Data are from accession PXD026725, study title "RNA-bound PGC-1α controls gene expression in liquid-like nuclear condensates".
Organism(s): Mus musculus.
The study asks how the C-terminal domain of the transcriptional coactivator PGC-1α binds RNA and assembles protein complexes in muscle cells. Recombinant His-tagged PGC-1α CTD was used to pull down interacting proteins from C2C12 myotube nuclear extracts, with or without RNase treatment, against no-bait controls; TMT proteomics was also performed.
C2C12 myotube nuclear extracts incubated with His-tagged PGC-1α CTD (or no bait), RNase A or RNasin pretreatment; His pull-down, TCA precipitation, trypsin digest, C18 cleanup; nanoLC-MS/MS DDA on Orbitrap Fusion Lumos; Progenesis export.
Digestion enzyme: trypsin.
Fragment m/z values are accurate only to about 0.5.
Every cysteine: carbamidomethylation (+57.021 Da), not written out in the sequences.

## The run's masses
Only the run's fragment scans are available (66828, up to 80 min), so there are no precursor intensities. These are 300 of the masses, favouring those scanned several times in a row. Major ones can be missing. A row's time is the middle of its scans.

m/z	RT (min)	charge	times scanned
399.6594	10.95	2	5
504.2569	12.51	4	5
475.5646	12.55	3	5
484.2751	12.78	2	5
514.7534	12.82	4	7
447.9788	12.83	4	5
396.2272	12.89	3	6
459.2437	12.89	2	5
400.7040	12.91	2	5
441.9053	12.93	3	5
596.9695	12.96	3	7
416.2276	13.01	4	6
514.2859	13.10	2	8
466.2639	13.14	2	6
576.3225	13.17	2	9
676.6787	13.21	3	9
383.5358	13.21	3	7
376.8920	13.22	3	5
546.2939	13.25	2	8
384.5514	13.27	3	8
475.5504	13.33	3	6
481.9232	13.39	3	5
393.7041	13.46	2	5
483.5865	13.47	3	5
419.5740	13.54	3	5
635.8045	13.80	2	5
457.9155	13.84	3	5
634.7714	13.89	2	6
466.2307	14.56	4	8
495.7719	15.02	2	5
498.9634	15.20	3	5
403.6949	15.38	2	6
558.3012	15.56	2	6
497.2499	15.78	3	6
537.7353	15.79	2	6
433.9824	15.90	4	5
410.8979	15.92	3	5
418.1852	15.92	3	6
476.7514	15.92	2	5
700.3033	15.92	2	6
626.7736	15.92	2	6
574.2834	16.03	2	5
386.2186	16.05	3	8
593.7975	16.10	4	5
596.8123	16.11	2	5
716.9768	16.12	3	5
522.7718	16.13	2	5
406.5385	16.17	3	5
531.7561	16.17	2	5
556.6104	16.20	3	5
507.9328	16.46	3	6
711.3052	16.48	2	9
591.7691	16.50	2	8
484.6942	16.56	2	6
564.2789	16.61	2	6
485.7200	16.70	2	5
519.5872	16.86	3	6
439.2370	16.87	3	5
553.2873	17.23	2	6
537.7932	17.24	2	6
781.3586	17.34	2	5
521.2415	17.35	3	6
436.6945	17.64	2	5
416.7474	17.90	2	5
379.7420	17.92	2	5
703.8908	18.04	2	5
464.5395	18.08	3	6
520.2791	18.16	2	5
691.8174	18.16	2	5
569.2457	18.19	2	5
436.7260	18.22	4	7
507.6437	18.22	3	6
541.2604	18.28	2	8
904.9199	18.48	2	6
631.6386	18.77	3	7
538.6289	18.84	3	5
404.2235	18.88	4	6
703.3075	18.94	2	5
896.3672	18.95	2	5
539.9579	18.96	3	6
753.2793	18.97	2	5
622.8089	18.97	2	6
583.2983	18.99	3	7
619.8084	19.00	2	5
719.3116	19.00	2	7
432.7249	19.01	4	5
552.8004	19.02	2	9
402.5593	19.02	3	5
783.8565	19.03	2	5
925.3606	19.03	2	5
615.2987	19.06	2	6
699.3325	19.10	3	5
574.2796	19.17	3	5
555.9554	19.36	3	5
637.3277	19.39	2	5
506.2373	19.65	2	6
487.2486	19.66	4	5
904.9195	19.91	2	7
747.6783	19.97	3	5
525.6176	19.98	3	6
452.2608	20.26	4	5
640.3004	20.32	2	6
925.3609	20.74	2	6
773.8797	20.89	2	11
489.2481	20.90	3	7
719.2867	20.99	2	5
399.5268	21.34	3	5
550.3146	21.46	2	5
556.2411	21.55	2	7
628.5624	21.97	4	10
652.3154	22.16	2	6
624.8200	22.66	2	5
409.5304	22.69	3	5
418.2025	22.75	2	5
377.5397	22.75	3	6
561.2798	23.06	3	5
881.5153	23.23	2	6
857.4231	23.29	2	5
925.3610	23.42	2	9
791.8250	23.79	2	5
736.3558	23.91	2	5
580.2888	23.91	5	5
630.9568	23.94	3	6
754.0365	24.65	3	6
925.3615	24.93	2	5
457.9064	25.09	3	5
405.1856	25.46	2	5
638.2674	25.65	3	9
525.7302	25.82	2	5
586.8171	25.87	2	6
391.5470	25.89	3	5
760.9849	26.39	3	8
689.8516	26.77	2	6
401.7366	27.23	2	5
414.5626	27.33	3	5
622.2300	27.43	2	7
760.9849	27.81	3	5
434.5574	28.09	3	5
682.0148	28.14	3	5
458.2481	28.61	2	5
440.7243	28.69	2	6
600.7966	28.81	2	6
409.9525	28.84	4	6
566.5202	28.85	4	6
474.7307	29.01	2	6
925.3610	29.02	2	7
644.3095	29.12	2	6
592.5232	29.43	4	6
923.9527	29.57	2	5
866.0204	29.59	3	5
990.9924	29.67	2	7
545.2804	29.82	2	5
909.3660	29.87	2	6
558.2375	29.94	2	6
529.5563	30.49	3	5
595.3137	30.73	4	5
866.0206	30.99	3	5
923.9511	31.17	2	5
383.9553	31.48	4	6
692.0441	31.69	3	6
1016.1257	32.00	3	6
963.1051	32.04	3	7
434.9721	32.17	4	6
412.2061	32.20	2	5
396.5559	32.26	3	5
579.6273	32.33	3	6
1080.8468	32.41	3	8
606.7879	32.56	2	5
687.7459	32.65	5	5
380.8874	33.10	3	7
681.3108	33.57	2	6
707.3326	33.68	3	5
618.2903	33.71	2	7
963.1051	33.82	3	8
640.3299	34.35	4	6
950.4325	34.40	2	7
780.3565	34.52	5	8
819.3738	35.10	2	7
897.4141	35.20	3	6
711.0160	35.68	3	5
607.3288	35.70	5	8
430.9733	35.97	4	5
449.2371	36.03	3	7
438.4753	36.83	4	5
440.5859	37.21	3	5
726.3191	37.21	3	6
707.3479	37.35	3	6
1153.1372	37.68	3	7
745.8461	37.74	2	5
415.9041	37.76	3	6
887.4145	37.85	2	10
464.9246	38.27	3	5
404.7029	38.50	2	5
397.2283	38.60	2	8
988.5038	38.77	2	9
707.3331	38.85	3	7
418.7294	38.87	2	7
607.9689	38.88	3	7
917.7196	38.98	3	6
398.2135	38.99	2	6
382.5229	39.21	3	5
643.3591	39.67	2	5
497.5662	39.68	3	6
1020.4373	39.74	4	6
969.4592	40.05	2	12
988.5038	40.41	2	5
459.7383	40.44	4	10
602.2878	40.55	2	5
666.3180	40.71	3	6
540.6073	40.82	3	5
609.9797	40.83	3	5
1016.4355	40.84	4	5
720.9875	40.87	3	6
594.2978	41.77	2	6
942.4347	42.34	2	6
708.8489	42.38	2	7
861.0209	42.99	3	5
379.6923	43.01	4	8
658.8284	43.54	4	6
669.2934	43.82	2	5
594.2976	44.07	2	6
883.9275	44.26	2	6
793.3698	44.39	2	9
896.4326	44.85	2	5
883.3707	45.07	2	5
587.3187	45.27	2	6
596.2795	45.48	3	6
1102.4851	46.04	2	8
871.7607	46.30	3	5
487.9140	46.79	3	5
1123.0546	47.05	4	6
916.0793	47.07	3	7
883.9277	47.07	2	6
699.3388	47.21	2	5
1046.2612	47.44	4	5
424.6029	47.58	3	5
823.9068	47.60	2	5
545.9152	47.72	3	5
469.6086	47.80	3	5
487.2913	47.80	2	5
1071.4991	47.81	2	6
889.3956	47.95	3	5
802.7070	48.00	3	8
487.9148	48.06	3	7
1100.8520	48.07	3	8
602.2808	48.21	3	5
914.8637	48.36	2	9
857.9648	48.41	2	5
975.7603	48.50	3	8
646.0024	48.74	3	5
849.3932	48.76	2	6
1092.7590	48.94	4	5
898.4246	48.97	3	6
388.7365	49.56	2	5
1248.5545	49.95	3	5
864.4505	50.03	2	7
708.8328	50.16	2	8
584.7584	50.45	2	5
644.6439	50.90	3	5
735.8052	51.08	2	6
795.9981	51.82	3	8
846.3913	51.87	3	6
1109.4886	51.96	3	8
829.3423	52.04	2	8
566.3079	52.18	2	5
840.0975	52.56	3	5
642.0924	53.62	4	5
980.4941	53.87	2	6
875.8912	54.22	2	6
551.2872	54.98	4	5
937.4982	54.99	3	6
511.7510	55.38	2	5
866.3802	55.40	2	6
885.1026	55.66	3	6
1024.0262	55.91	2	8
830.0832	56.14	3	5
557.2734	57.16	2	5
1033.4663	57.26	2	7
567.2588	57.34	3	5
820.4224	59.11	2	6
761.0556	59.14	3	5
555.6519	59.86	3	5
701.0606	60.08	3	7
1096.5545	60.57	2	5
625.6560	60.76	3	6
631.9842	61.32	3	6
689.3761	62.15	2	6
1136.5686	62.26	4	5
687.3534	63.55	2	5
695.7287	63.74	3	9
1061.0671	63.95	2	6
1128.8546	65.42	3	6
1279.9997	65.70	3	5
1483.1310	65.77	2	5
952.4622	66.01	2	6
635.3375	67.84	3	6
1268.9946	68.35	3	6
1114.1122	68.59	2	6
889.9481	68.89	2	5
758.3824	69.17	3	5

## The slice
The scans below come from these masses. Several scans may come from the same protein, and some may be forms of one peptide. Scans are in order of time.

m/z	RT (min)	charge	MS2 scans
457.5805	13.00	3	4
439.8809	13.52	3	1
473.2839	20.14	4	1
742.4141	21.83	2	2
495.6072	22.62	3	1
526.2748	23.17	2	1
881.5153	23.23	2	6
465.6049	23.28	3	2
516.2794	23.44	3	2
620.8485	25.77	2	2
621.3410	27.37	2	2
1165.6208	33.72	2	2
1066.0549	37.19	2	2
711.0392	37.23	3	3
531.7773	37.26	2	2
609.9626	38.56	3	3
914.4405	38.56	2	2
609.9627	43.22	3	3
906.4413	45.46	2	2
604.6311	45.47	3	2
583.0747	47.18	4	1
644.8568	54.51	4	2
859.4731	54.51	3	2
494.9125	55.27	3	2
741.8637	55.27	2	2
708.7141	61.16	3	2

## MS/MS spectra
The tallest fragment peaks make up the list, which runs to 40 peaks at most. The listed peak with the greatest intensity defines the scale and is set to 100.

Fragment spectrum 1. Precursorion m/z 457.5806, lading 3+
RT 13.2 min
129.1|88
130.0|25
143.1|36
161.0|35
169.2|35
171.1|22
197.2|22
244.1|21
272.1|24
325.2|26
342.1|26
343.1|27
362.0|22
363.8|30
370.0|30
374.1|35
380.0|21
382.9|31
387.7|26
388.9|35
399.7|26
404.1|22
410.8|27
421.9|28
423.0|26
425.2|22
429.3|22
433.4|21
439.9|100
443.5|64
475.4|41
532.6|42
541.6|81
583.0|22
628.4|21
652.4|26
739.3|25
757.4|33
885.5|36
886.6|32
First choice: STTPVKEKEHSK [90%]
Source protein: Splicing regulatory glutamine/lysine-rich protein 1 (Srek1, Q8BZX4)
Matched peaks:
129.1	y(1)-H2O
161.0	a(2)
171.1	b(2)-H2O
272.1	b(3)-H2O
443.5	y(7)++
541.6	y(9)++
583.0	y(10)-H2O++
628.4	y(5)
739.3	y(6)-H2O
757.4	y(6)
885.5	y(7)

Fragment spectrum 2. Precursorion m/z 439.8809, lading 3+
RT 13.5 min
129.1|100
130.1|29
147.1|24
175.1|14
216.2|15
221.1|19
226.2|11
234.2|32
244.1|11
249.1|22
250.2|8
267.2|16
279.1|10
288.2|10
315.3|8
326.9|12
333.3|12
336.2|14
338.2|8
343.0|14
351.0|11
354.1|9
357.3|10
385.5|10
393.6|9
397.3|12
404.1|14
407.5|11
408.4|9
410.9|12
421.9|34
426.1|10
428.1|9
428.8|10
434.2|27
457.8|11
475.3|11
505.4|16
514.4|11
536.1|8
First choice: EHSKESDATVSK [99%]
Source protein: Splicing regulatory glutamine/lysine-rich protein 1 (Srek1, Q8BZX4)
Matched peaks:
129.1	y(1)-H2O
147.1	y(1)
216.2	y(2)-H2O
234.2	y(2)
249.1	b(2)-H2O
267.2	b(2)
333.3	y(3)
336.2	b(3)-H2O
407.5	b(7)++
505.4	y(5)

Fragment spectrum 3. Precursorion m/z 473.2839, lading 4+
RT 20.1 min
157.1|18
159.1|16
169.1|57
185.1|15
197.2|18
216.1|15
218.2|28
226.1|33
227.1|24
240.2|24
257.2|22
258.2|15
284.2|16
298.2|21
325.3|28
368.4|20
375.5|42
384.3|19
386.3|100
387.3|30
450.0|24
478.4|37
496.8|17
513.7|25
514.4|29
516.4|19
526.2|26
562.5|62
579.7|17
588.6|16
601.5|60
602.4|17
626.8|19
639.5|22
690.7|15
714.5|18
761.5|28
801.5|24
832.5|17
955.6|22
First choice: KDAPVKKPAGPSISKPAAK [99%]
Source protein: Myosin light chain 6B (Myl6b, Q8CI43)
Matched peaks:
216.1	a(2)
218.2	y(2)
226.1	b(2)-H2O
298.2	b(3)-NH3
368.4	y(4)-H2O
375.5	y(12)+++
384.3	b(7)++ or a(4)
386.3	y(4)
387.3	y(4) iso1
450.0	y(9)++
478.4	y(10)++
496.8	b(10)++
513.7	y(11)++
514.4	y(5)
526.2	y(16)+++
562.5	y(12)++
601.5	y(6)
602.4	y(6) iso1
626.8	y(13)++
639.5	b(6)
690.7	y(14)++
714.5	y(7)
801.5	y(8)
955.6	y(10)

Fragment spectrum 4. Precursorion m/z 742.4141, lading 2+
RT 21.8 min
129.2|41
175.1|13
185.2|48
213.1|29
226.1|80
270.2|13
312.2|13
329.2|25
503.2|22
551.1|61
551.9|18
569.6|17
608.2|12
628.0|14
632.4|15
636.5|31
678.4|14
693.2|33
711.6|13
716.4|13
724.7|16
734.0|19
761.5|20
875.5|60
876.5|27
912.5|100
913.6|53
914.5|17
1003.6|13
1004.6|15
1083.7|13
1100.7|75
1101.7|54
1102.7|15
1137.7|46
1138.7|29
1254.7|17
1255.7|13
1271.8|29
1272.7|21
First choice: VLGNPKNEELKSR [99%]
Source protein: Myosin light chain 6B (Myl6b, Q8CI43)
Matched peaks:
175.1	y(1)
185.2	a(2)
213.1	b(2)
270.2	b(3)
503.2	y(4)
551.1	y(9)++
608.2	y(10)++
632.4	y(5)
636.5	y(11)++
693.2	y(12)++
761.5	y(6)
875.5	y(7)
876.5	y(7) iso1
1003.6	y(8)
1083.7	y(9)-NH3
1100.7	y(9)
1101.7	y(9) iso1
1254.7	y(11)-NH3
1255.7	y(11)-NH3 iso1
1271.8	y(11)
1272.7	y(11) iso1

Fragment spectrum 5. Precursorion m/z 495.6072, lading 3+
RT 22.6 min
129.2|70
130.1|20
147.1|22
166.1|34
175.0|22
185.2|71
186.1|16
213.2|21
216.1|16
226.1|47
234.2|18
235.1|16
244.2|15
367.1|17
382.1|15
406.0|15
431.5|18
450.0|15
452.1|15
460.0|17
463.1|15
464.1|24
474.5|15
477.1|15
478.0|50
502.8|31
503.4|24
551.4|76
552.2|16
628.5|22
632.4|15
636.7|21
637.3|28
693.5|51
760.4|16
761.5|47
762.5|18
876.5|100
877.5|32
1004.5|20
Compared with scan 4, this peptide measures about 0.99 Da heavier. Recurring here: scan 4's b(2), y(1), y(4), y(5), y(6), y(9)++ and y(12)++.
First choice: VLGNPKN[+0.9840]EELKSR [98%]
Source protein: Myosin light chain 6B (Myl6b, Q8CI43)
Matched peaks:
175.0	y(1)
185.2	a(2)
213.2	b(2)
244.2	y(2)-H2O
406.0	y(10)+++
502.8	y(8)++
503.4	y(4)
551.4	y(9)++
632.4	y(5)
693.5	y(12)++
761.5	y(6)
762.5	y(6) iso1
876.5	y(7)
877.5	y(7) iso1
1004.5	y(8)

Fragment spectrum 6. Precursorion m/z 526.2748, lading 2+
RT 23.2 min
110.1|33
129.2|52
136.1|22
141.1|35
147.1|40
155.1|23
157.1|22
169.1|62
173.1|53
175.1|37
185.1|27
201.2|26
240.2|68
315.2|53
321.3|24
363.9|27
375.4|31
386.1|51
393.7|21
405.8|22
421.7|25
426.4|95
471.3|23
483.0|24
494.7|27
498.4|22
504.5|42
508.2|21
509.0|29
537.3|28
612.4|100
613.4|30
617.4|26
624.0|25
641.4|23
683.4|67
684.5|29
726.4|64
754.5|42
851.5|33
First choice: AEPAAPQ[+0.9840]APAK [98%]
Source protein: Myosin light chain 6B (Myl6b, Q8CI43)
Matched peaks:
129.2	y(1)-H2O
147.1	y(1)
173.1	a(2)
201.2	b(2) or y(2)-NH3
315.2	y(3)
426.4	y(9)++
537.3	b(6)
612.4	y(6)
613.4	y(6) iso1
683.4	y(7)
684.5	y(7) iso1
754.5	y(8)
851.5	y(9)

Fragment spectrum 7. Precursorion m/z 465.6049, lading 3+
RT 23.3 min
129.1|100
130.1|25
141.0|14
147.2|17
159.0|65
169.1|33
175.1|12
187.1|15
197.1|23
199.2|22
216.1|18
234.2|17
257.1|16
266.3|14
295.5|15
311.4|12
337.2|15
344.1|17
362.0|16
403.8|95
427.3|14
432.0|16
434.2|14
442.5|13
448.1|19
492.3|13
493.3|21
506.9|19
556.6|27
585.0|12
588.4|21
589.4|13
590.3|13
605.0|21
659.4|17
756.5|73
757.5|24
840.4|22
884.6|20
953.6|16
First choice: DAPVKKPAGPSISK [99%]
Source protein: Myosin light chain 6B (Myl6b, Q8CI43)
Matched peaks:
129.1	y(1)-H2O
147.2	y(1)
159.0	a(2)
169.1	b(2)-H2O
187.1	b(2)
234.2	y(2)
266.3	y(5)++
403.8	y(12)+++
427.3	y(13)+++
493.3	b(5)-H2O
506.9	y(10)++
556.6	y(11)++
588.4	y(6)
605.0	y(12)++
659.4	y(7)
756.5	y(8)
757.5	y(8) iso1
884.6	y(9)

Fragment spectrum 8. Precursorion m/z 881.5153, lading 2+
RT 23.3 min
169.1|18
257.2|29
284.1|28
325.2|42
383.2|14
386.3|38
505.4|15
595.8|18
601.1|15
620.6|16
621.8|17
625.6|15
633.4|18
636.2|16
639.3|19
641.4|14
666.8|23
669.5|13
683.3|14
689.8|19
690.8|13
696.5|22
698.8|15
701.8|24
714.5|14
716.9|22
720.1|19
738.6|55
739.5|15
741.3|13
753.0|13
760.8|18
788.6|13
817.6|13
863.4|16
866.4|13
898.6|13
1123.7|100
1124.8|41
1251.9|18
Against scan 7, this peptide measures about 367.22 Da heavier. Moved by the same mass, divided by the ion's charge: that scan's y(8) to 1123.7 (y(12) here), y(9) to 1251.9 (y(13) here), y(12)++ to 788.6 (y(16)++ here).
First choice: DAPVKKPAGPSISKPAAK [99%]
Source protein: Myosin light chain 6B (Myl6b, Q8CI43)
Matched peaks:
169.1	b(2)-H2O
284.1	b(3)
383.2	b(4)
386.3	y(4)
639.3	b(6)
696.5	y(7)-H2O
714.5	y(7)
788.6	y(16)++
898.6	y(9)
1123.7	y(12)
1124.8	y(12) iso1
1251.9	y(13)

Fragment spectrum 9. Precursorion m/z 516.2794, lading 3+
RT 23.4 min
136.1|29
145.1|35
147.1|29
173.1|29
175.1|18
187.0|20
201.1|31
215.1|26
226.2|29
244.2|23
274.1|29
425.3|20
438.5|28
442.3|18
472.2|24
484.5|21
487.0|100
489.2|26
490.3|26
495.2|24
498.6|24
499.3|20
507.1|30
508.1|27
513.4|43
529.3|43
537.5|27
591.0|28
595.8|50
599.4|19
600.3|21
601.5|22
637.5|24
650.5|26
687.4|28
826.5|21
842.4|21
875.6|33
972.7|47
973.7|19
First choice: SGEAETPPKHPGVLK [99%]
Source protein: BAG family molecular chaperone regulator 3 (Bag3, Q9JLV1)
Matched peaks:
145.1	b(2)
147.1	y(1)
173.1	b(4)++
274.1	b(3)
425.3	y(12)+++
438.5	y(8)++
487.0	y(9)++
513.4	y(5)
537.5	y(10)++
637.5	y(12)++
650.5	y(6)
875.6	y(8)
972.7	y(9)
973.7	y(9) iso1

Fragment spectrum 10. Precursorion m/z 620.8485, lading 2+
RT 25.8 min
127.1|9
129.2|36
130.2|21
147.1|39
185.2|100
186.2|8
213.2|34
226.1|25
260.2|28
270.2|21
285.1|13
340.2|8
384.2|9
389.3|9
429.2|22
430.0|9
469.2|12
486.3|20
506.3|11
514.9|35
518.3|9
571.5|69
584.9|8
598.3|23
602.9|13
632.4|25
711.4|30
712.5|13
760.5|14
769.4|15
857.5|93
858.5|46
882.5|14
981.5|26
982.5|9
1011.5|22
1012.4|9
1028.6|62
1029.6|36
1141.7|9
Compared with scan 4, the neutral mass is about 243.13 Da lighter. The peaks in common include scan 4's b(2) and b(3). Moved by the same mass: that scan's y(4) to 260.2 (y(2) here), y(5) to 389.3 (y(3) here), y(6) to 518.3 (y(4) here), y(7) to 632.4 (y(5) here), y(8) to 760.5 (y(6) here).
First choice: VLGNPKNEELK [99%]
Source protein: Myosin light chain 6B (Myl6b, Q8CI43)
Matched peaks:
129.2	y(1)-H2O
147.1	y(1)
185.2	a(2)
213.2	b(2)
260.2	y(2)
270.2	b(3)
384.2	b(4)
389.3	y(3)
429.2	y(7)++
486.3	y(8)++
514.9	y(9)++
518.3	y(4)
571.5	y(10)++
632.4	y(5)
760.5	y(6)
857.5	y(7)
858.5	y(7) iso1
981.5	b(9)
982.5	b(9) iso1
1011.5	y(9)-NH3
1012.4	y(9)-NH3 iso1
1028.6	y(9)
1029.6	y(9) iso1
1141.7	y(10)

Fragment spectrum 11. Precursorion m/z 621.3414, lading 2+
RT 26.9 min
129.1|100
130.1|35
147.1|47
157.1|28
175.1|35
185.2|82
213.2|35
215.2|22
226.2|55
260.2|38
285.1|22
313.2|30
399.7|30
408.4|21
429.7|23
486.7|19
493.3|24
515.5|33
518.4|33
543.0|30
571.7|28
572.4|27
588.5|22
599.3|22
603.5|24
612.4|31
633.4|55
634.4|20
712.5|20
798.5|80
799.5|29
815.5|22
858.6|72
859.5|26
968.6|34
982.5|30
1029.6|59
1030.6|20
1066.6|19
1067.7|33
Relative to scan 10, this peptide measures about 0.99 Da heavier. Shared peaks include that scan's b(2), y(1), y(2), y(4), y(7)++ and y(8)++.
First choice: VLGNPKN[+0.9840]EELK [98%]
Source protein: Myosin light chain 6B (Myl6b, Q8CI43)
Matched peaks:
129.1	y(1)-H2O
147.1	y(1)
185.2	a(2)
213.2	b(2)
260.2	y(2)
429.7	y(7)++
486.7	y(8)++
515.5	y(9)++
518.4	y(4)
612.4	parent-H2O++
633.4	y(5)
634.4	y(5) iso1
858.6	y(7)
859.5	y(7) iso1
982.5	b(9)
1029.6	y(9)
1030.6	y(9) iso1

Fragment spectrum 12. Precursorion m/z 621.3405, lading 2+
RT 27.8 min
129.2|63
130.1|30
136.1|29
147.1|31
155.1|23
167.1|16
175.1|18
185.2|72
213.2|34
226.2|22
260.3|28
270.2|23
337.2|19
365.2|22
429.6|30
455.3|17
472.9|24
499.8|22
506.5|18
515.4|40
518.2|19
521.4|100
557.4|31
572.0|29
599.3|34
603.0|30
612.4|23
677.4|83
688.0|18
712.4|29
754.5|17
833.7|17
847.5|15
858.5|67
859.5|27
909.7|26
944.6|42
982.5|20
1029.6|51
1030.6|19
The same precursor as scan 11. Shared peaks include that scan's b(2), b(9), y(1), y(2), y(7), y(9) and y(9)++.
First choice: VLGNPKN[+0.9840]EELK [95%]
Source protein: Myosin light chain 6B (Myl6b, Q8CI43)
Matched peaks:
129.2	y(1)-H2O
147.1	y(1)
185.2	a(2)
213.2	b(2)
260.3	y(2)
270.2	b(3)
506.5	y(9)-H2O++
515.4	y(9)++
572.0	y(10)++
612.4	parent-H2O++
858.5	y(7)
859.5	y(7) iso1
982.5	b(9)
1029.6	y(9)
1030.6	y(9) iso1

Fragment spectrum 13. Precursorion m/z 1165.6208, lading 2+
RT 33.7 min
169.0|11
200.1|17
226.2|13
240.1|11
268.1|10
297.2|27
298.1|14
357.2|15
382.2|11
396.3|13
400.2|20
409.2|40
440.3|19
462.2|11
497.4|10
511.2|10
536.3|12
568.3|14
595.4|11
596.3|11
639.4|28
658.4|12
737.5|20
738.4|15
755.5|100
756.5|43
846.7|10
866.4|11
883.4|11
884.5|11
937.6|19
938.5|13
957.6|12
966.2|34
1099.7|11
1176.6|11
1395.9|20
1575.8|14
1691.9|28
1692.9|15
First choice: AKAEPAAPQAPAKSQEPPVDLSK [99%]
Source protein: Myosin light chain 6B (Myl6b, Q8CI43)
Matched peaks:
200.1	b(2)
382.2	b(4)-H2O
400.2	b(4)
462.2	y(4)
497.4	b(5)
568.3	b(6)
639.4	b(7)
658.4	y(6)
737.5	y(7)-H2O
755.5	y(7)
756.5	y(7) iso1
846.7	y(16)++
884.5	y(8)
966.2	y(19)++
1099.7	y(10)
1395.9	y(13)
1575.8	b(16)
1691.9	y(16)
1692.9	y(16) iso1

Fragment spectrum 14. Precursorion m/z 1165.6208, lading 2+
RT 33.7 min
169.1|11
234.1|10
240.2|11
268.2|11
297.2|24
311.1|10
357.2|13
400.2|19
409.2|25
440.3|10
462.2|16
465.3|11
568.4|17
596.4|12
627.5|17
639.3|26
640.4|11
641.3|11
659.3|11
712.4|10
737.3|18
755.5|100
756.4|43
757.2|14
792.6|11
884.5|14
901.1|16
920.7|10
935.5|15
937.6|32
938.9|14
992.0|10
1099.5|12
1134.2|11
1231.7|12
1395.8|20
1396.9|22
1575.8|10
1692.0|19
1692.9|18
The same precursor as scan 13 and at about the same time. Shared peaks include that scan's b(7), b(16), y(4), y(7), y(8), y(10), y(13) and y(16).
First choice: AKAEPAAPQAPAKSQEPPVDLSK [90%]
Source protein: Myosin light chain 6B (Myl6b, Q8CI43)
Matched peaks:
234.1	y(2)
400.2	b(4)
462.2	y(4)
568.4	b(6)
639.3	b(7)
755.5	y(7)
756.4	y(7) iso1
884.5	y(8)
935.5	b(10)
1099.5	y(10)
1231.7	b(13)
1395.8	y(13)
1575.8	b(16)
1692.0	y(16)
1692.9	y(16) iso1

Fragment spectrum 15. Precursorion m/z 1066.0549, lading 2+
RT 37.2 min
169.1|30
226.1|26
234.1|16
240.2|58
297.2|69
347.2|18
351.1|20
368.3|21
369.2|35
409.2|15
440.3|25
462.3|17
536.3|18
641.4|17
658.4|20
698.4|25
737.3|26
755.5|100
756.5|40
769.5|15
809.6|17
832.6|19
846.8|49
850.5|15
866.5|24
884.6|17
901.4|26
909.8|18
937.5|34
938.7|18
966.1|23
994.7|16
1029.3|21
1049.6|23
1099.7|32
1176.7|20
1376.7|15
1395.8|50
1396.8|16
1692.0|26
Relative to scan 13, this peptide measures about 199.13 Da lighter. Shared peaks include that scan's y(6), y(7), y(8), y(10), y(13), y(16), y(16)++ and y(19)++. Shifted by that mass: that scan's b(6) to 369.2 (b(4) here), b(7) to 440.3 (b(5) here), b(16) to 1376.7 (b(14) here).
First choice: AEPAAPQAPAKSQEPPVDLSK [99%]
Source protein: Myosin light chain 6B (Myl6b, Q8CI43)
Matched peaks:
234.1	y(2)
347.2	y(3)
351.1	b(4)-H2O
369.2	b(4)
440.3	b(5)
462.3	y(4)
641.4	y(6)-NH3
658.4	y(6)
698.4	y(13)++
755.5	y(7)
756.5	y(7) iso1
846.8	y(16)++
866.5	y(8)-H2O
884.6	y(8)
966.1	y(19)++
994.7	y(9)-H2O
1099.7	y(10)
1376.7	b(14)
1395.8	y(13)
1396.8	y(13) iso1
1692.0	y(16)

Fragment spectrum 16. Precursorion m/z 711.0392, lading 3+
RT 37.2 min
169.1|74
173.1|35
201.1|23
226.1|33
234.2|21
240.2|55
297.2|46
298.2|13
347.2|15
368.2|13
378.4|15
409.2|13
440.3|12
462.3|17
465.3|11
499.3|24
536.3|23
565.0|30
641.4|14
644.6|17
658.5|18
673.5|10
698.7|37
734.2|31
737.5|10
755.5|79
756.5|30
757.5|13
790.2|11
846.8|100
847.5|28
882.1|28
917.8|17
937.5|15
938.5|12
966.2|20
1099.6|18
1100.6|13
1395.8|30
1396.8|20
Same neutral mass as scan 15, at another charge and at about the same time. Shared peaks include that scan's y(4), y(6), y(7), y(10), y(13), y(13)++, y(16)++ and y(19)++.
First choice: AEPAAPQAPAKSQEPPVDLSK [99%]
Source protein: Myosin light chain 6B (Myl6b, Q8CI43)
Matched peaks:
173.1	a(2)
201.1	b(2)
234.2	y(2)
347.2	y(3)
378.4	y(7)++
440.3	b(5)
462.3	y(4)
565.0	y(16)+++
644.6	y(19)+++
658.5	y(6)
698.7	y(13)++
734.2	y(14)++
737.5	b(15)++
755.5	y(7)
756.5	y(7) iso1
846.8	y(16)++
882.1	y(17)++
917.8	y(18)++
966.2	y(19)++
1099.6	y(10)
1100.6	y(10) iso1
1395.8	y(13)
1396.8	y(13) iso1

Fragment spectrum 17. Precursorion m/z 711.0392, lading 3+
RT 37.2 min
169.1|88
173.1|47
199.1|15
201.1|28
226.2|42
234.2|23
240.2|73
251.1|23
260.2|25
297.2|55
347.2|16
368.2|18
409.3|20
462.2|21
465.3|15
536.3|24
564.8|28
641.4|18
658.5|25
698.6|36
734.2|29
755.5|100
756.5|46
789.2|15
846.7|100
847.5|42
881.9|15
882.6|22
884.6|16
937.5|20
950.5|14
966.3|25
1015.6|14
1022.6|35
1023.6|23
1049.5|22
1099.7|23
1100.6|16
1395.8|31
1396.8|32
Same precursor as scan 16 and at about the same time. The peaks in common include that scan's y(10), y(13), y(13)++, y(14)++, y(16)++, y(16)+++, y(17)++ and y(19)++.
First choice: AEPAAPQAPAKSQEPPVDLSK [99%]
Source protein: Myosin light chain 6B (Myl6b, Q8CI43)
Matched peaks:
173.1	a(2)
201.1	b(2)
234.2	y(2)
347.2	y(3)
462.2	y(4)
564.8	y(16)+++
658.5	y(6)
698.6	y(13)++
734.2	y(14)++
755.5	y(7)
756.5	y(7) iso1
846.7	y(16)++
881.9	y(17)++
884.6	y(8)
966.3	y(19)++
1099.7	y(10)
1100.6	y(10) iso1
1395.8	y(13)
1396.8	y(13) iso1

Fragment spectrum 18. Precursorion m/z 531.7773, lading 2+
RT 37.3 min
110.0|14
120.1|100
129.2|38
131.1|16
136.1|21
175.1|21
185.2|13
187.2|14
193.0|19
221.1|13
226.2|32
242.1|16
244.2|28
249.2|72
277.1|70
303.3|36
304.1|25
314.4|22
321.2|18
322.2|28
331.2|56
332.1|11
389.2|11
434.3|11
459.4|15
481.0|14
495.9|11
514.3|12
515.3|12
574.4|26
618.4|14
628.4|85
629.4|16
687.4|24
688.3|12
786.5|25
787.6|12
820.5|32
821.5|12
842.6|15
First choice: FEVIDKPQS [90%]
Source protein: ATP synthase peripheral stalk subunit F6, mitochondrial (Atp5pf, P97450)
Matched peaks:
249.2	a(2)
277.1	b(2)
331.2	y(3)
459.4	y(4)
574.4	y(5)
687.4	y(6)
688.3	y(6) iso1
786.5	y(7)
787.6	y(7) iso1

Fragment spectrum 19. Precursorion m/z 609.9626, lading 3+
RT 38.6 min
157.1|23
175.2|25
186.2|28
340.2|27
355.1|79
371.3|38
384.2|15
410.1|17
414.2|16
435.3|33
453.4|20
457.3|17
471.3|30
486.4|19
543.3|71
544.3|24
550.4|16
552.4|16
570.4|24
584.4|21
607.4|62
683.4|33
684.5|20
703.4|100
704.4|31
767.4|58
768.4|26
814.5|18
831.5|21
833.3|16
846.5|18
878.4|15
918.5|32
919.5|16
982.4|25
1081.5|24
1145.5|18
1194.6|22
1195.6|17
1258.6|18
First choice: VGDGKILYSQCGDLM[+15.9949]R [99%]
Source protein: Myosin light chain 6B (Myl6b, Q8CI43)
Matched peaks:
157.1	b(2)
175.2	y(1)
384.2	y(6)++
435.3	y(3)
457.3	b(5)
550.4	y(4)
552.4	b(6)-H2O
570.4	b(6)
607.4	y(5)
683.4	b(7)
767.4	y(6)
768.4	y(6) iso1
846.5	b(8)
878.4	y(7)-NH3
982.4	y(8)
1145.5	y(9)
1258.6	y(10)

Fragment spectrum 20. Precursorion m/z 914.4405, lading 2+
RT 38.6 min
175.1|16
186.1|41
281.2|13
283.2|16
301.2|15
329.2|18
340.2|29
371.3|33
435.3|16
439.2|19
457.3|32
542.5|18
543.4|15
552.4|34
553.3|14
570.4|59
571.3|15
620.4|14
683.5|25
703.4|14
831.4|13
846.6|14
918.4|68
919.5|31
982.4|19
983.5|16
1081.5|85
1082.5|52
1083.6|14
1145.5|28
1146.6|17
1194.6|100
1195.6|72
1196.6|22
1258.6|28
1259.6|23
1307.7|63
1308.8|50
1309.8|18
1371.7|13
The same neutral mass as scan 19, at another charge and at about the same time. Shared peaks include scan 19's b(6), b(7), b(8), y(1), y(3), y(8), y(9) and y(10).
First choice: VGDGKILYSQCGDLM[+15.9949]R [90%]
Source protein: Myosin light chain 6B (Myl6b, Q8CI43)
Matched peaks:
175.1	y(1)
301.2	a(4)
329.2	b(4)
435.3	y(3)
439.2	b(5)-H2O
457.3	b(5)
542.5	a(6)
552.4	b(6)-H2O
570.4	b(6)
571.3	b(6) iso1
683.5	b(7)
846.6	b(8)
982.4	y(8)
1145.5	y(9)
1146.6	y(9) iso1
1258.6	y(10)
1259.6	y(10) iso1
1371.7	y(11)

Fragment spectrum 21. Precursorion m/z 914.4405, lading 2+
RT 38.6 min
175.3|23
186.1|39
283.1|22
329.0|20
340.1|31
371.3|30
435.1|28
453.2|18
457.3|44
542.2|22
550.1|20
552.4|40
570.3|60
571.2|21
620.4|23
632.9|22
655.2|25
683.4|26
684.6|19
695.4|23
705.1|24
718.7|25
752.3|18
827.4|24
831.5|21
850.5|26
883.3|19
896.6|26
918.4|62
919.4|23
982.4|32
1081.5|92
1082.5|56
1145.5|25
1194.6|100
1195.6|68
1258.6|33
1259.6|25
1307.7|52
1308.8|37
The same precursor as scan 20 and at about the same time. The peaks in common include that scan's b(5), b(6), b(7), y(1), y(3), y(8), y(9) and y(10).
First choice: VGDGKILYSQCGDLM[+15.9949]R [99%]
Source protein: Myosin light chain 6B (Myl6b, Q8CI43)
Matched peaks:
175.3	y(1)
329.0	b(4)
435.1	y(3)
457.3	b(5)
542.2	a(6)
570.3	b(6)
571.2	b(6) iso1
683.4	b(7)
827.4	b(15)++ or y(14)-H2O++
982.4	y(8)
1145.5	y(9)
1258.6	y(10)
1259.6	y(10) iso1

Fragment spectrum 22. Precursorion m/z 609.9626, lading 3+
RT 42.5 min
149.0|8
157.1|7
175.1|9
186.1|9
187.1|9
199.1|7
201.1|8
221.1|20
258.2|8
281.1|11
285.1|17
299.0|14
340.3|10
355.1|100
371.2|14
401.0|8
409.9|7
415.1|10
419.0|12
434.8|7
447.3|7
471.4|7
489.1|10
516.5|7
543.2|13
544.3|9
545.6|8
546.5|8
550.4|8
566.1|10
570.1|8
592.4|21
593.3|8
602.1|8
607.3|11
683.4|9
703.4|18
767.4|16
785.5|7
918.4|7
The same precursor as scan 19, but 4 min later. Recurring here: that scan's b(2), b(7), y(1), y(4), y(5) and y(6).
First choice: VGDGKILYSQCGDLM[+15.9949]R [90%]
Source protein: Myosin light chain 6B (Myl6b, Q8CI43)
Matched peaks:
157.1	b(2)
175.1	y(1)
550.4	y(4)
607.3	y(5)
683.4	b(7)
767.4	y(6)

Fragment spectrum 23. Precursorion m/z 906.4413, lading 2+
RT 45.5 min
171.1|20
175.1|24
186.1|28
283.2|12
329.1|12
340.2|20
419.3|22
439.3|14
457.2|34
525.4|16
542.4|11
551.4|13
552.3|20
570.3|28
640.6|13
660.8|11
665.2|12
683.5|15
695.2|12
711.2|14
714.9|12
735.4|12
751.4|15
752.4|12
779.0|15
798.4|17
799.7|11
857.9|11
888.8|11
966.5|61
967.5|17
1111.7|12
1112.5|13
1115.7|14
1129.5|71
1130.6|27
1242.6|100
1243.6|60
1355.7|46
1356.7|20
Relative to scan 19, the neutral mass is about 16.00 Da lighter. Shared peaks include that scan's b(5), b(6), b(7) and y(1). Shifted by that mass: scan 19's y(3) to 419.3, y(6) to 751.4, y(8) to 966.5, y(9) to 1129.5, y(10) to 1242.6.
First choice: VGDGKILYSQCGDLMR [99%]
Source protein: Myosin light chain 6B (Myl6b, Q8CI43)
Matched peaks:
175.1	y(1)
329.1	b(4)
419.3	y(3)
439.3	b(5)-H2O
457.2	b(5)
542.4	a(6)
552.3	b(6)-H2O
570.3	b(6)
683.5	b(7)
751.4	y(6)
966.5	y(8)
967.5	y(8) iso1
1112.5	y(9)-NH3
1129.5	y(9)
1130.6	y(9) iso1
1242.6	y(10)
1243.6	y(10) iso1
1355.7	y(11)
1356.7	y(11) iso1

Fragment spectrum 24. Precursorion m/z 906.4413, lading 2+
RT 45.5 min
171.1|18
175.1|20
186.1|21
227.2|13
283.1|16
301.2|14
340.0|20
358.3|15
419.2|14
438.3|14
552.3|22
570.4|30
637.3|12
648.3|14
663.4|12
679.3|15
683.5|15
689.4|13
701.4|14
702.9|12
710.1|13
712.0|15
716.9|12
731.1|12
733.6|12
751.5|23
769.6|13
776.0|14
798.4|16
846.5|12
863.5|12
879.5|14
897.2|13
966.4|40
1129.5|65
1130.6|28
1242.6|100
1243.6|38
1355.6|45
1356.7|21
Same precursor as scan 23 and at about the same time. The peaks in common include that scan's b(7), y(1), y(3), y(6), y(8), y(9), y(10) and y(11).
First choice: VGDGKILYSQCGDLMR [99%]
Source protein: Myosin light chain 6B (Myl6b, Q8CI43)
Matched peaks:
175.1	y(1)
301.2	a(4)
419.2	y(3)
552.3	b(6)-H2O
570.4	b(6)
683.5	b(7)
733.6	y(12)-H2O++
751.5	y(6)
846.5	b(8)
879.5	y(7)
966.4	y(8)
1129.5	y(9)
1130.6	y(9) iso1
1242.6	y(10)
1243.6	y(10) iso1
1355.6	y(11)
1356.7	y(11) iso1

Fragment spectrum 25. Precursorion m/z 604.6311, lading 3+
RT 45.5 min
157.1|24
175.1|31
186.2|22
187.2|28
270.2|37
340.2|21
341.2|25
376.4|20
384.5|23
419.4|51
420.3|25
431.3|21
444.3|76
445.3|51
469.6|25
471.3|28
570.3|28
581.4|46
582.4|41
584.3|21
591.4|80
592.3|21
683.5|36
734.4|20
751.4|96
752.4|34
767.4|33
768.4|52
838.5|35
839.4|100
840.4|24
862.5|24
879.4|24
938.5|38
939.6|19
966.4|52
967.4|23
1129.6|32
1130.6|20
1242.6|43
Same neutral mass as scan 23, in a different charge state and at about the same time. Shared peaks include that scan's b(6), b(7), y(1), y(3), y(6), y(8), y(9) and y(10).
First choice: VGDGKILYSQCGDLMR [99%]
Source protein: Myosin light chain 6B (Myl6b, Q8CI43)
Matched peaks:
157.1	b(2)
175.1	y(1)
376.4	y(6)++
419.4	y(3)
570.3	b(6)
591.4	y(5)
592.3	y(5) iso1
683.5	b(7)
751.4	y(6)
752.4	y(6) iso1
862.5	y(7)-NH3
879.4	y(7)
966.4	y(8)
967.4	y(8) iso1
1129.6	y(9)
1130.6	y(9) iso1
1242.6	y(10)

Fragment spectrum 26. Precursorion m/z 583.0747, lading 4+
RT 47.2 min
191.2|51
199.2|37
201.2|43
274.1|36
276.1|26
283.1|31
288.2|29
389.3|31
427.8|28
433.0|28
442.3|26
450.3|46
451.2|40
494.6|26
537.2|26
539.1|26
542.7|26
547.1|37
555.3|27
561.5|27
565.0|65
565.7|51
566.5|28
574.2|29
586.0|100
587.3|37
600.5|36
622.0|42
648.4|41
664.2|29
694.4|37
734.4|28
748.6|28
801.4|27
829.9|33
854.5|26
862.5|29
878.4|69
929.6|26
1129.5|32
Against scan 9, this peptide measures about 782.45 Da heavier. Shared peaks include that scan's b(3). Moved by the same mass, divided by the ion's charge: that scan's y(1) to 929.6 (y(8) here), y(8)++ to 829.9 (y(15)++ here), y(9)++ to 878.4 (y(16)++ here).
First choice: SGEAETPPKHPGVLKVEAILEK [99%]
Source protein: BAG family molecular chaperone regulator 3 (Bag3, Q9JLV1)
Matched peaks:
274.1	b(3)
276.1	y(2)
288.2	b(6)++
389.3	y(3)
433.0	y(12)+++
555.3	y(5)-H2O
586.0	y(16)+++ or b(12)-H2O++
648.4	y(12)++
801.4	y(7)
829.9	y(15)++
878.4	y(16)++
929.6	y(8)

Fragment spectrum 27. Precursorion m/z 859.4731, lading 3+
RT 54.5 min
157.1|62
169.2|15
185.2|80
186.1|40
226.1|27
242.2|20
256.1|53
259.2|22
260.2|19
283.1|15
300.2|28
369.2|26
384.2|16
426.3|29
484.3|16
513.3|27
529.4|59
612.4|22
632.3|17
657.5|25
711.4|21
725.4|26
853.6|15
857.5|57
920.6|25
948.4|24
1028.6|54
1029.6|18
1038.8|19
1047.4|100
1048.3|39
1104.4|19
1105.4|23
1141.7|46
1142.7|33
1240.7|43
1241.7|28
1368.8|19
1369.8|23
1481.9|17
Against scan 10, this peptide measures about 1335.72 Da heavier. Recurring here: that scan's y(2), y(5), y(7), y(9) and y(10).
First choice: ALGQNPTNAEVLKVLGNPKNEELK [99%]
Source protein: Myosin light chain 6B (Myl6b, Q8CI43)
Matched peaks:
157.1	a(2)
185.2	b(2)
242.2	b(3) or y(2)-H2O
260.2	y(2)
484.3	b(5)
632.3	y(5)
853.6	parent-H2O+++
857.5	y(7)
948.4	y(17)++
1028.6	y(9)
1029.6	y(9) iso1
1047.4	y(19)++
1104.4	y(20)++
1141.7	y(10)
1142.7	y(10) iso1
1240.7	y(11)
1241.7	y(11) iso1
1368.8	y(12)
1481.9	y(13)

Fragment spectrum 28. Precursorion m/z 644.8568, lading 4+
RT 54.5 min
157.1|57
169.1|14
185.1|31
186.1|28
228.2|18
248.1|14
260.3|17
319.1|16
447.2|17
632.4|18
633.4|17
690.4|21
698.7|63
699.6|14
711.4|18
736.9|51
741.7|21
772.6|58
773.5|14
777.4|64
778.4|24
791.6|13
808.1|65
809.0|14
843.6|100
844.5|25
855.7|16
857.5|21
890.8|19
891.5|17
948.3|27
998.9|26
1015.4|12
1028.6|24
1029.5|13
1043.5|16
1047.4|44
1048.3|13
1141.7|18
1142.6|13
The same neutral mass as scan 27, in a different charge state and at about the same time. Shared peaks include that scan's b(2), y(2), y(5), y(7), y(9), y(10), y(17)++ and y(19)++.
First choice: ALGQNPTNAEVLKVLGNPKNEELK [99%]
Source protein: Myosin light chain 6B (Myl6b, Q8CI43)
Matched peaks:
157.1	a(2)
185.1	b(2)
260.3	y(2)
632.4	y(5)
698.7	y(19)+++
736.9	y(20)+++
741.7	y(13)++
855.7	y(15)++
857.5	y(7)
948.3	y(17)++
998.9	y(18)++
1028.6	y(9)
1029.5	y(9) iso1
1047.4	y(19)++
1141.7	y(10)
1142.6	y(10) iso1

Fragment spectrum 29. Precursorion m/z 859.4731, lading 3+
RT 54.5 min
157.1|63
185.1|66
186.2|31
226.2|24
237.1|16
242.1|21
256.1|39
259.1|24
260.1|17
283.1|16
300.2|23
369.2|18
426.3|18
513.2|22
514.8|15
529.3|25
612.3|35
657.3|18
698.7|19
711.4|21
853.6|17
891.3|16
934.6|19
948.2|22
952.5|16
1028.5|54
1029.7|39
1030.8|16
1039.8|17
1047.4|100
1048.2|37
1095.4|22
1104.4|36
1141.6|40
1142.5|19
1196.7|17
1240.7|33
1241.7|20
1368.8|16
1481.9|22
Same precursor as scan 27 and at about the same time. Shared peaks include scan 27's y(9), y(10), y(11), y(12), y(13), y(17)++, y(19)++ and y(20)++.
First choice: ALGQNPTNAEVLKVLGNPKNEELK [99%]
Source protein: Myosin light chain 6B (Myl6b, Q8CI43)
Matched peaks:
157.1	a(2)
185.1	b(2)
242.1	b(3)
514.8	y(9)++
698.7	y(19)+++
853.6	parent-H2O+++
891.3	y(16)++
948.2	y(17)++
1028.5	y(9)
1029.7	y(9) iso1
1047.4	y(19)++
1095.4	b(11) or y(20)-H2O++
1104.4	y(20)++
1141.6	y(10)
1142.5	y(10) iso1
1196.7	y(22)++
1240.7	y(11)
1241.7	y(11) iso1
1368.8	y(12)
1481.9	y(13)

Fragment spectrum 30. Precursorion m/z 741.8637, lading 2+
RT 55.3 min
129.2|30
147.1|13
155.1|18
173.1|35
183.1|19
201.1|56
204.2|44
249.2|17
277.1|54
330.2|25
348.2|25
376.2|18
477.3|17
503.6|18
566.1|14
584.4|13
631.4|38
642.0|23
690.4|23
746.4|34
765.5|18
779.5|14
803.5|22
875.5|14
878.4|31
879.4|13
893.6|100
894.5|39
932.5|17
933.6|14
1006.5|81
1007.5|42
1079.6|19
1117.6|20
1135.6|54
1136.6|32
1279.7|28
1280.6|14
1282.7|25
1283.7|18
First choice: EAFELFDRVGDGK [99%]
Source protein: Myosin light chain 6B (Myl6b, Q8CI43)
Matched peaks:
129.2	y(1)-H2O
147.1	y(1)
173.1	a(2)
183.1	b(2)-H2O
201.1	b(2)
204.2	y(2)
330.2	b(3)-H2O
348.2	b(3)
376.2	y(4)
477.3	b(4)
631.4	y(6)
642.0	y(11)++
746.4	y(7)
875.5	y(8)-H2O
893.6	y(8)
894.5	y(8) iso1
1006.5	y(9)
1007.5	y(9) iso1
1079.6	a(9)
1117.6	y(10)-H2O
1135.6	y(10)
1136.6	y(10) iso1
1279.7	b(11)
1280.6	b(11) iso1
1282.7	y(11)
1283.7	y(11) iso1

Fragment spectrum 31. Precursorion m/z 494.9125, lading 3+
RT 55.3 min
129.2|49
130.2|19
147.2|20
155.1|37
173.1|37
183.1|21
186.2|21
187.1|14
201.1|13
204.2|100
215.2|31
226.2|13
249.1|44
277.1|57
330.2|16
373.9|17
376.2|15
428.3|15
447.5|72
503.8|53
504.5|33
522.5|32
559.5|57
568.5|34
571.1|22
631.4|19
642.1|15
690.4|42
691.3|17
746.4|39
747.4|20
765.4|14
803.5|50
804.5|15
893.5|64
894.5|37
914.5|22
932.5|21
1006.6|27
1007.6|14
The same neutral mass as scan 30, in a different charge state and at about the same time. Shared peaks include that scan's y(1), y(2), y(4), y(6), y(7), y(8), y(9) and y(11)++.
First choice: EAFELFDRVGDGK [99%]
Source protein: Myosin light chain 6B (Myl6b, Q8CI43)
Matched peaks:
129.2	y(1)-H2O
147.2	y(1)
173.1	a(2)
183.1	b(2)-H2O
186.2	y(2)-H2O
201.1	b(2)
204.2	y(2)
330.2	b(3)-H2O
373.9	y(7)++
376.2	y(4)
428.3	y(11)+++
447.5	y(8)++
503.8	y(9)++
568.5	y(10)++
631.4	y(6)
642.1	y(11)++
746.4	y(7)
747.4	y(7) iso1
893.5	y(8)
894.5	y(8) iso1
1006.6	y(9)
1007.6	y(9) iso1

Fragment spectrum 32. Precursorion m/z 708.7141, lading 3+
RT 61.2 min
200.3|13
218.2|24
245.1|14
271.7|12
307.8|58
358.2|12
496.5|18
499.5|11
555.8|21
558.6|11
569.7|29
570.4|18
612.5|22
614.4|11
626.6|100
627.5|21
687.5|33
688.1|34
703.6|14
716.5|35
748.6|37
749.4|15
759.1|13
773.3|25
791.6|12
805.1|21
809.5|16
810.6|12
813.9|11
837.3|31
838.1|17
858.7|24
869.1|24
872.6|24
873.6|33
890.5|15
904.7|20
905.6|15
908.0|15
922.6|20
First choice: SRRVDFETFLPM[+15.9949]LQAVAK [99%]
Source protein: Myosin light chain 6B (Myl6b, Q8CI43)
Matched peaks:
218.2	y(2)
307.8	b(5)++
496.5	b(8)++
499.5	b(4) or b(12)+++
569.7	b(9)++
614.4	b(5)
626.6	b(10)++
748.6	b(12)++
805.1	b(13)++
813.9	y(14)++
869.1	b(14)++
873.6	y(8)
890.5	b(7)
904.7	b(15)++

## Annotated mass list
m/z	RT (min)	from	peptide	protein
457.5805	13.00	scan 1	STTPVKEKEHSK	Srek1
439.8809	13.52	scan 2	EHSKESDATVSK	Srek1
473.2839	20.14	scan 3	KDAPVKKPAGPSISKPAAK	Myl6b
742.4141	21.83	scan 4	VLGNPKNEELKSR	Myl6b
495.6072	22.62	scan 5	VLGNPKN[+0.9840]EELKSR	Myl6b
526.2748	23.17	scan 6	AEPAAPQ[+0.9840]APAK	Myl6b
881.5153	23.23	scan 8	DAPVKKPAGPSISKPAAK	Myl6b
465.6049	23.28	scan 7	DAPVKKPAGPSISK	Myl6b
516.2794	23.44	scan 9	SGEAETPPKHPGVLK	Bag3
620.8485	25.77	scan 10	VLGNPKNEELK	Myl6b
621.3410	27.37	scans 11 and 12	VLGNPKN[+0.9840]EELK	Myl6b
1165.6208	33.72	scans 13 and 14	AKAEPAAPQAPAKSQEPPVDLSK	Myl6b
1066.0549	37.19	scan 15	AEPAAPQAPAKSQEPPVDLSK	Myl6b
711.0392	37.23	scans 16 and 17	AEPAAPQAPAKSQEPPVDLSK	Myl6b
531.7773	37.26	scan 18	FEVIDKPQS	Atp5pf
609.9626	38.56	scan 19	VGDGKILYSQCGDLM[+15.9949]R	Myl6b
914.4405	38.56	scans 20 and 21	VGDGKILYSQCGDLM[+15.9949]R	Myl6b
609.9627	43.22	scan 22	VGDGKILYSQCGDLM[+15.9949]R	Myl6b
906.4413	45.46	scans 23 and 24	VGDGKILYSQCGDLMR	Myl6b
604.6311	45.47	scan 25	VGDGKILYSQCGDLMR	Myl6b
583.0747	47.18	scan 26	SGEAETPPKHPGVLKVEAILEK	Bag3
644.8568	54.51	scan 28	ALGQNPTNAEVLKVLGNPKNEELK	Myl6b
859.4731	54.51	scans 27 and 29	ALGQNPTNAEVLKVLGNPKNEELK	Myl6b
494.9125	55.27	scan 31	EAFELFDRVGDGK	Myl6b
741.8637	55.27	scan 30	EAFELFDRVGDGK	Myl6b
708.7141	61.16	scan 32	SRRVDFETFLPM[+15.9949]LQAVAK	Myl6b

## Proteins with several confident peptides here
- Scans 1 and 2: 2 peptides of Splicing regulatory glutamine/lysine-rich protein 1 (Srek1, Q8BZX4). These scans cover residues 439-458 of its 494 residues.
- Scans 3, 4, 5, 6, 7, 8, 10, 11, 12, 13, 14, 15, 16, 17, 19, 20, 21, 22, 23, 24, 25, 27, 28, 29, 30, 31 and 32: 12 peptides of Myosin light chain 6B (Myl6b, Q8CI43). These scans cover residues 5-23, 33-55 and 70-135 of its 207 residues.
- Scans 9 and 26: 2 peptides of BAG family molecular chaperone regulator 3 (Bag3, Q9JLV1). These scans cover residues 415-436 of its 577 residues.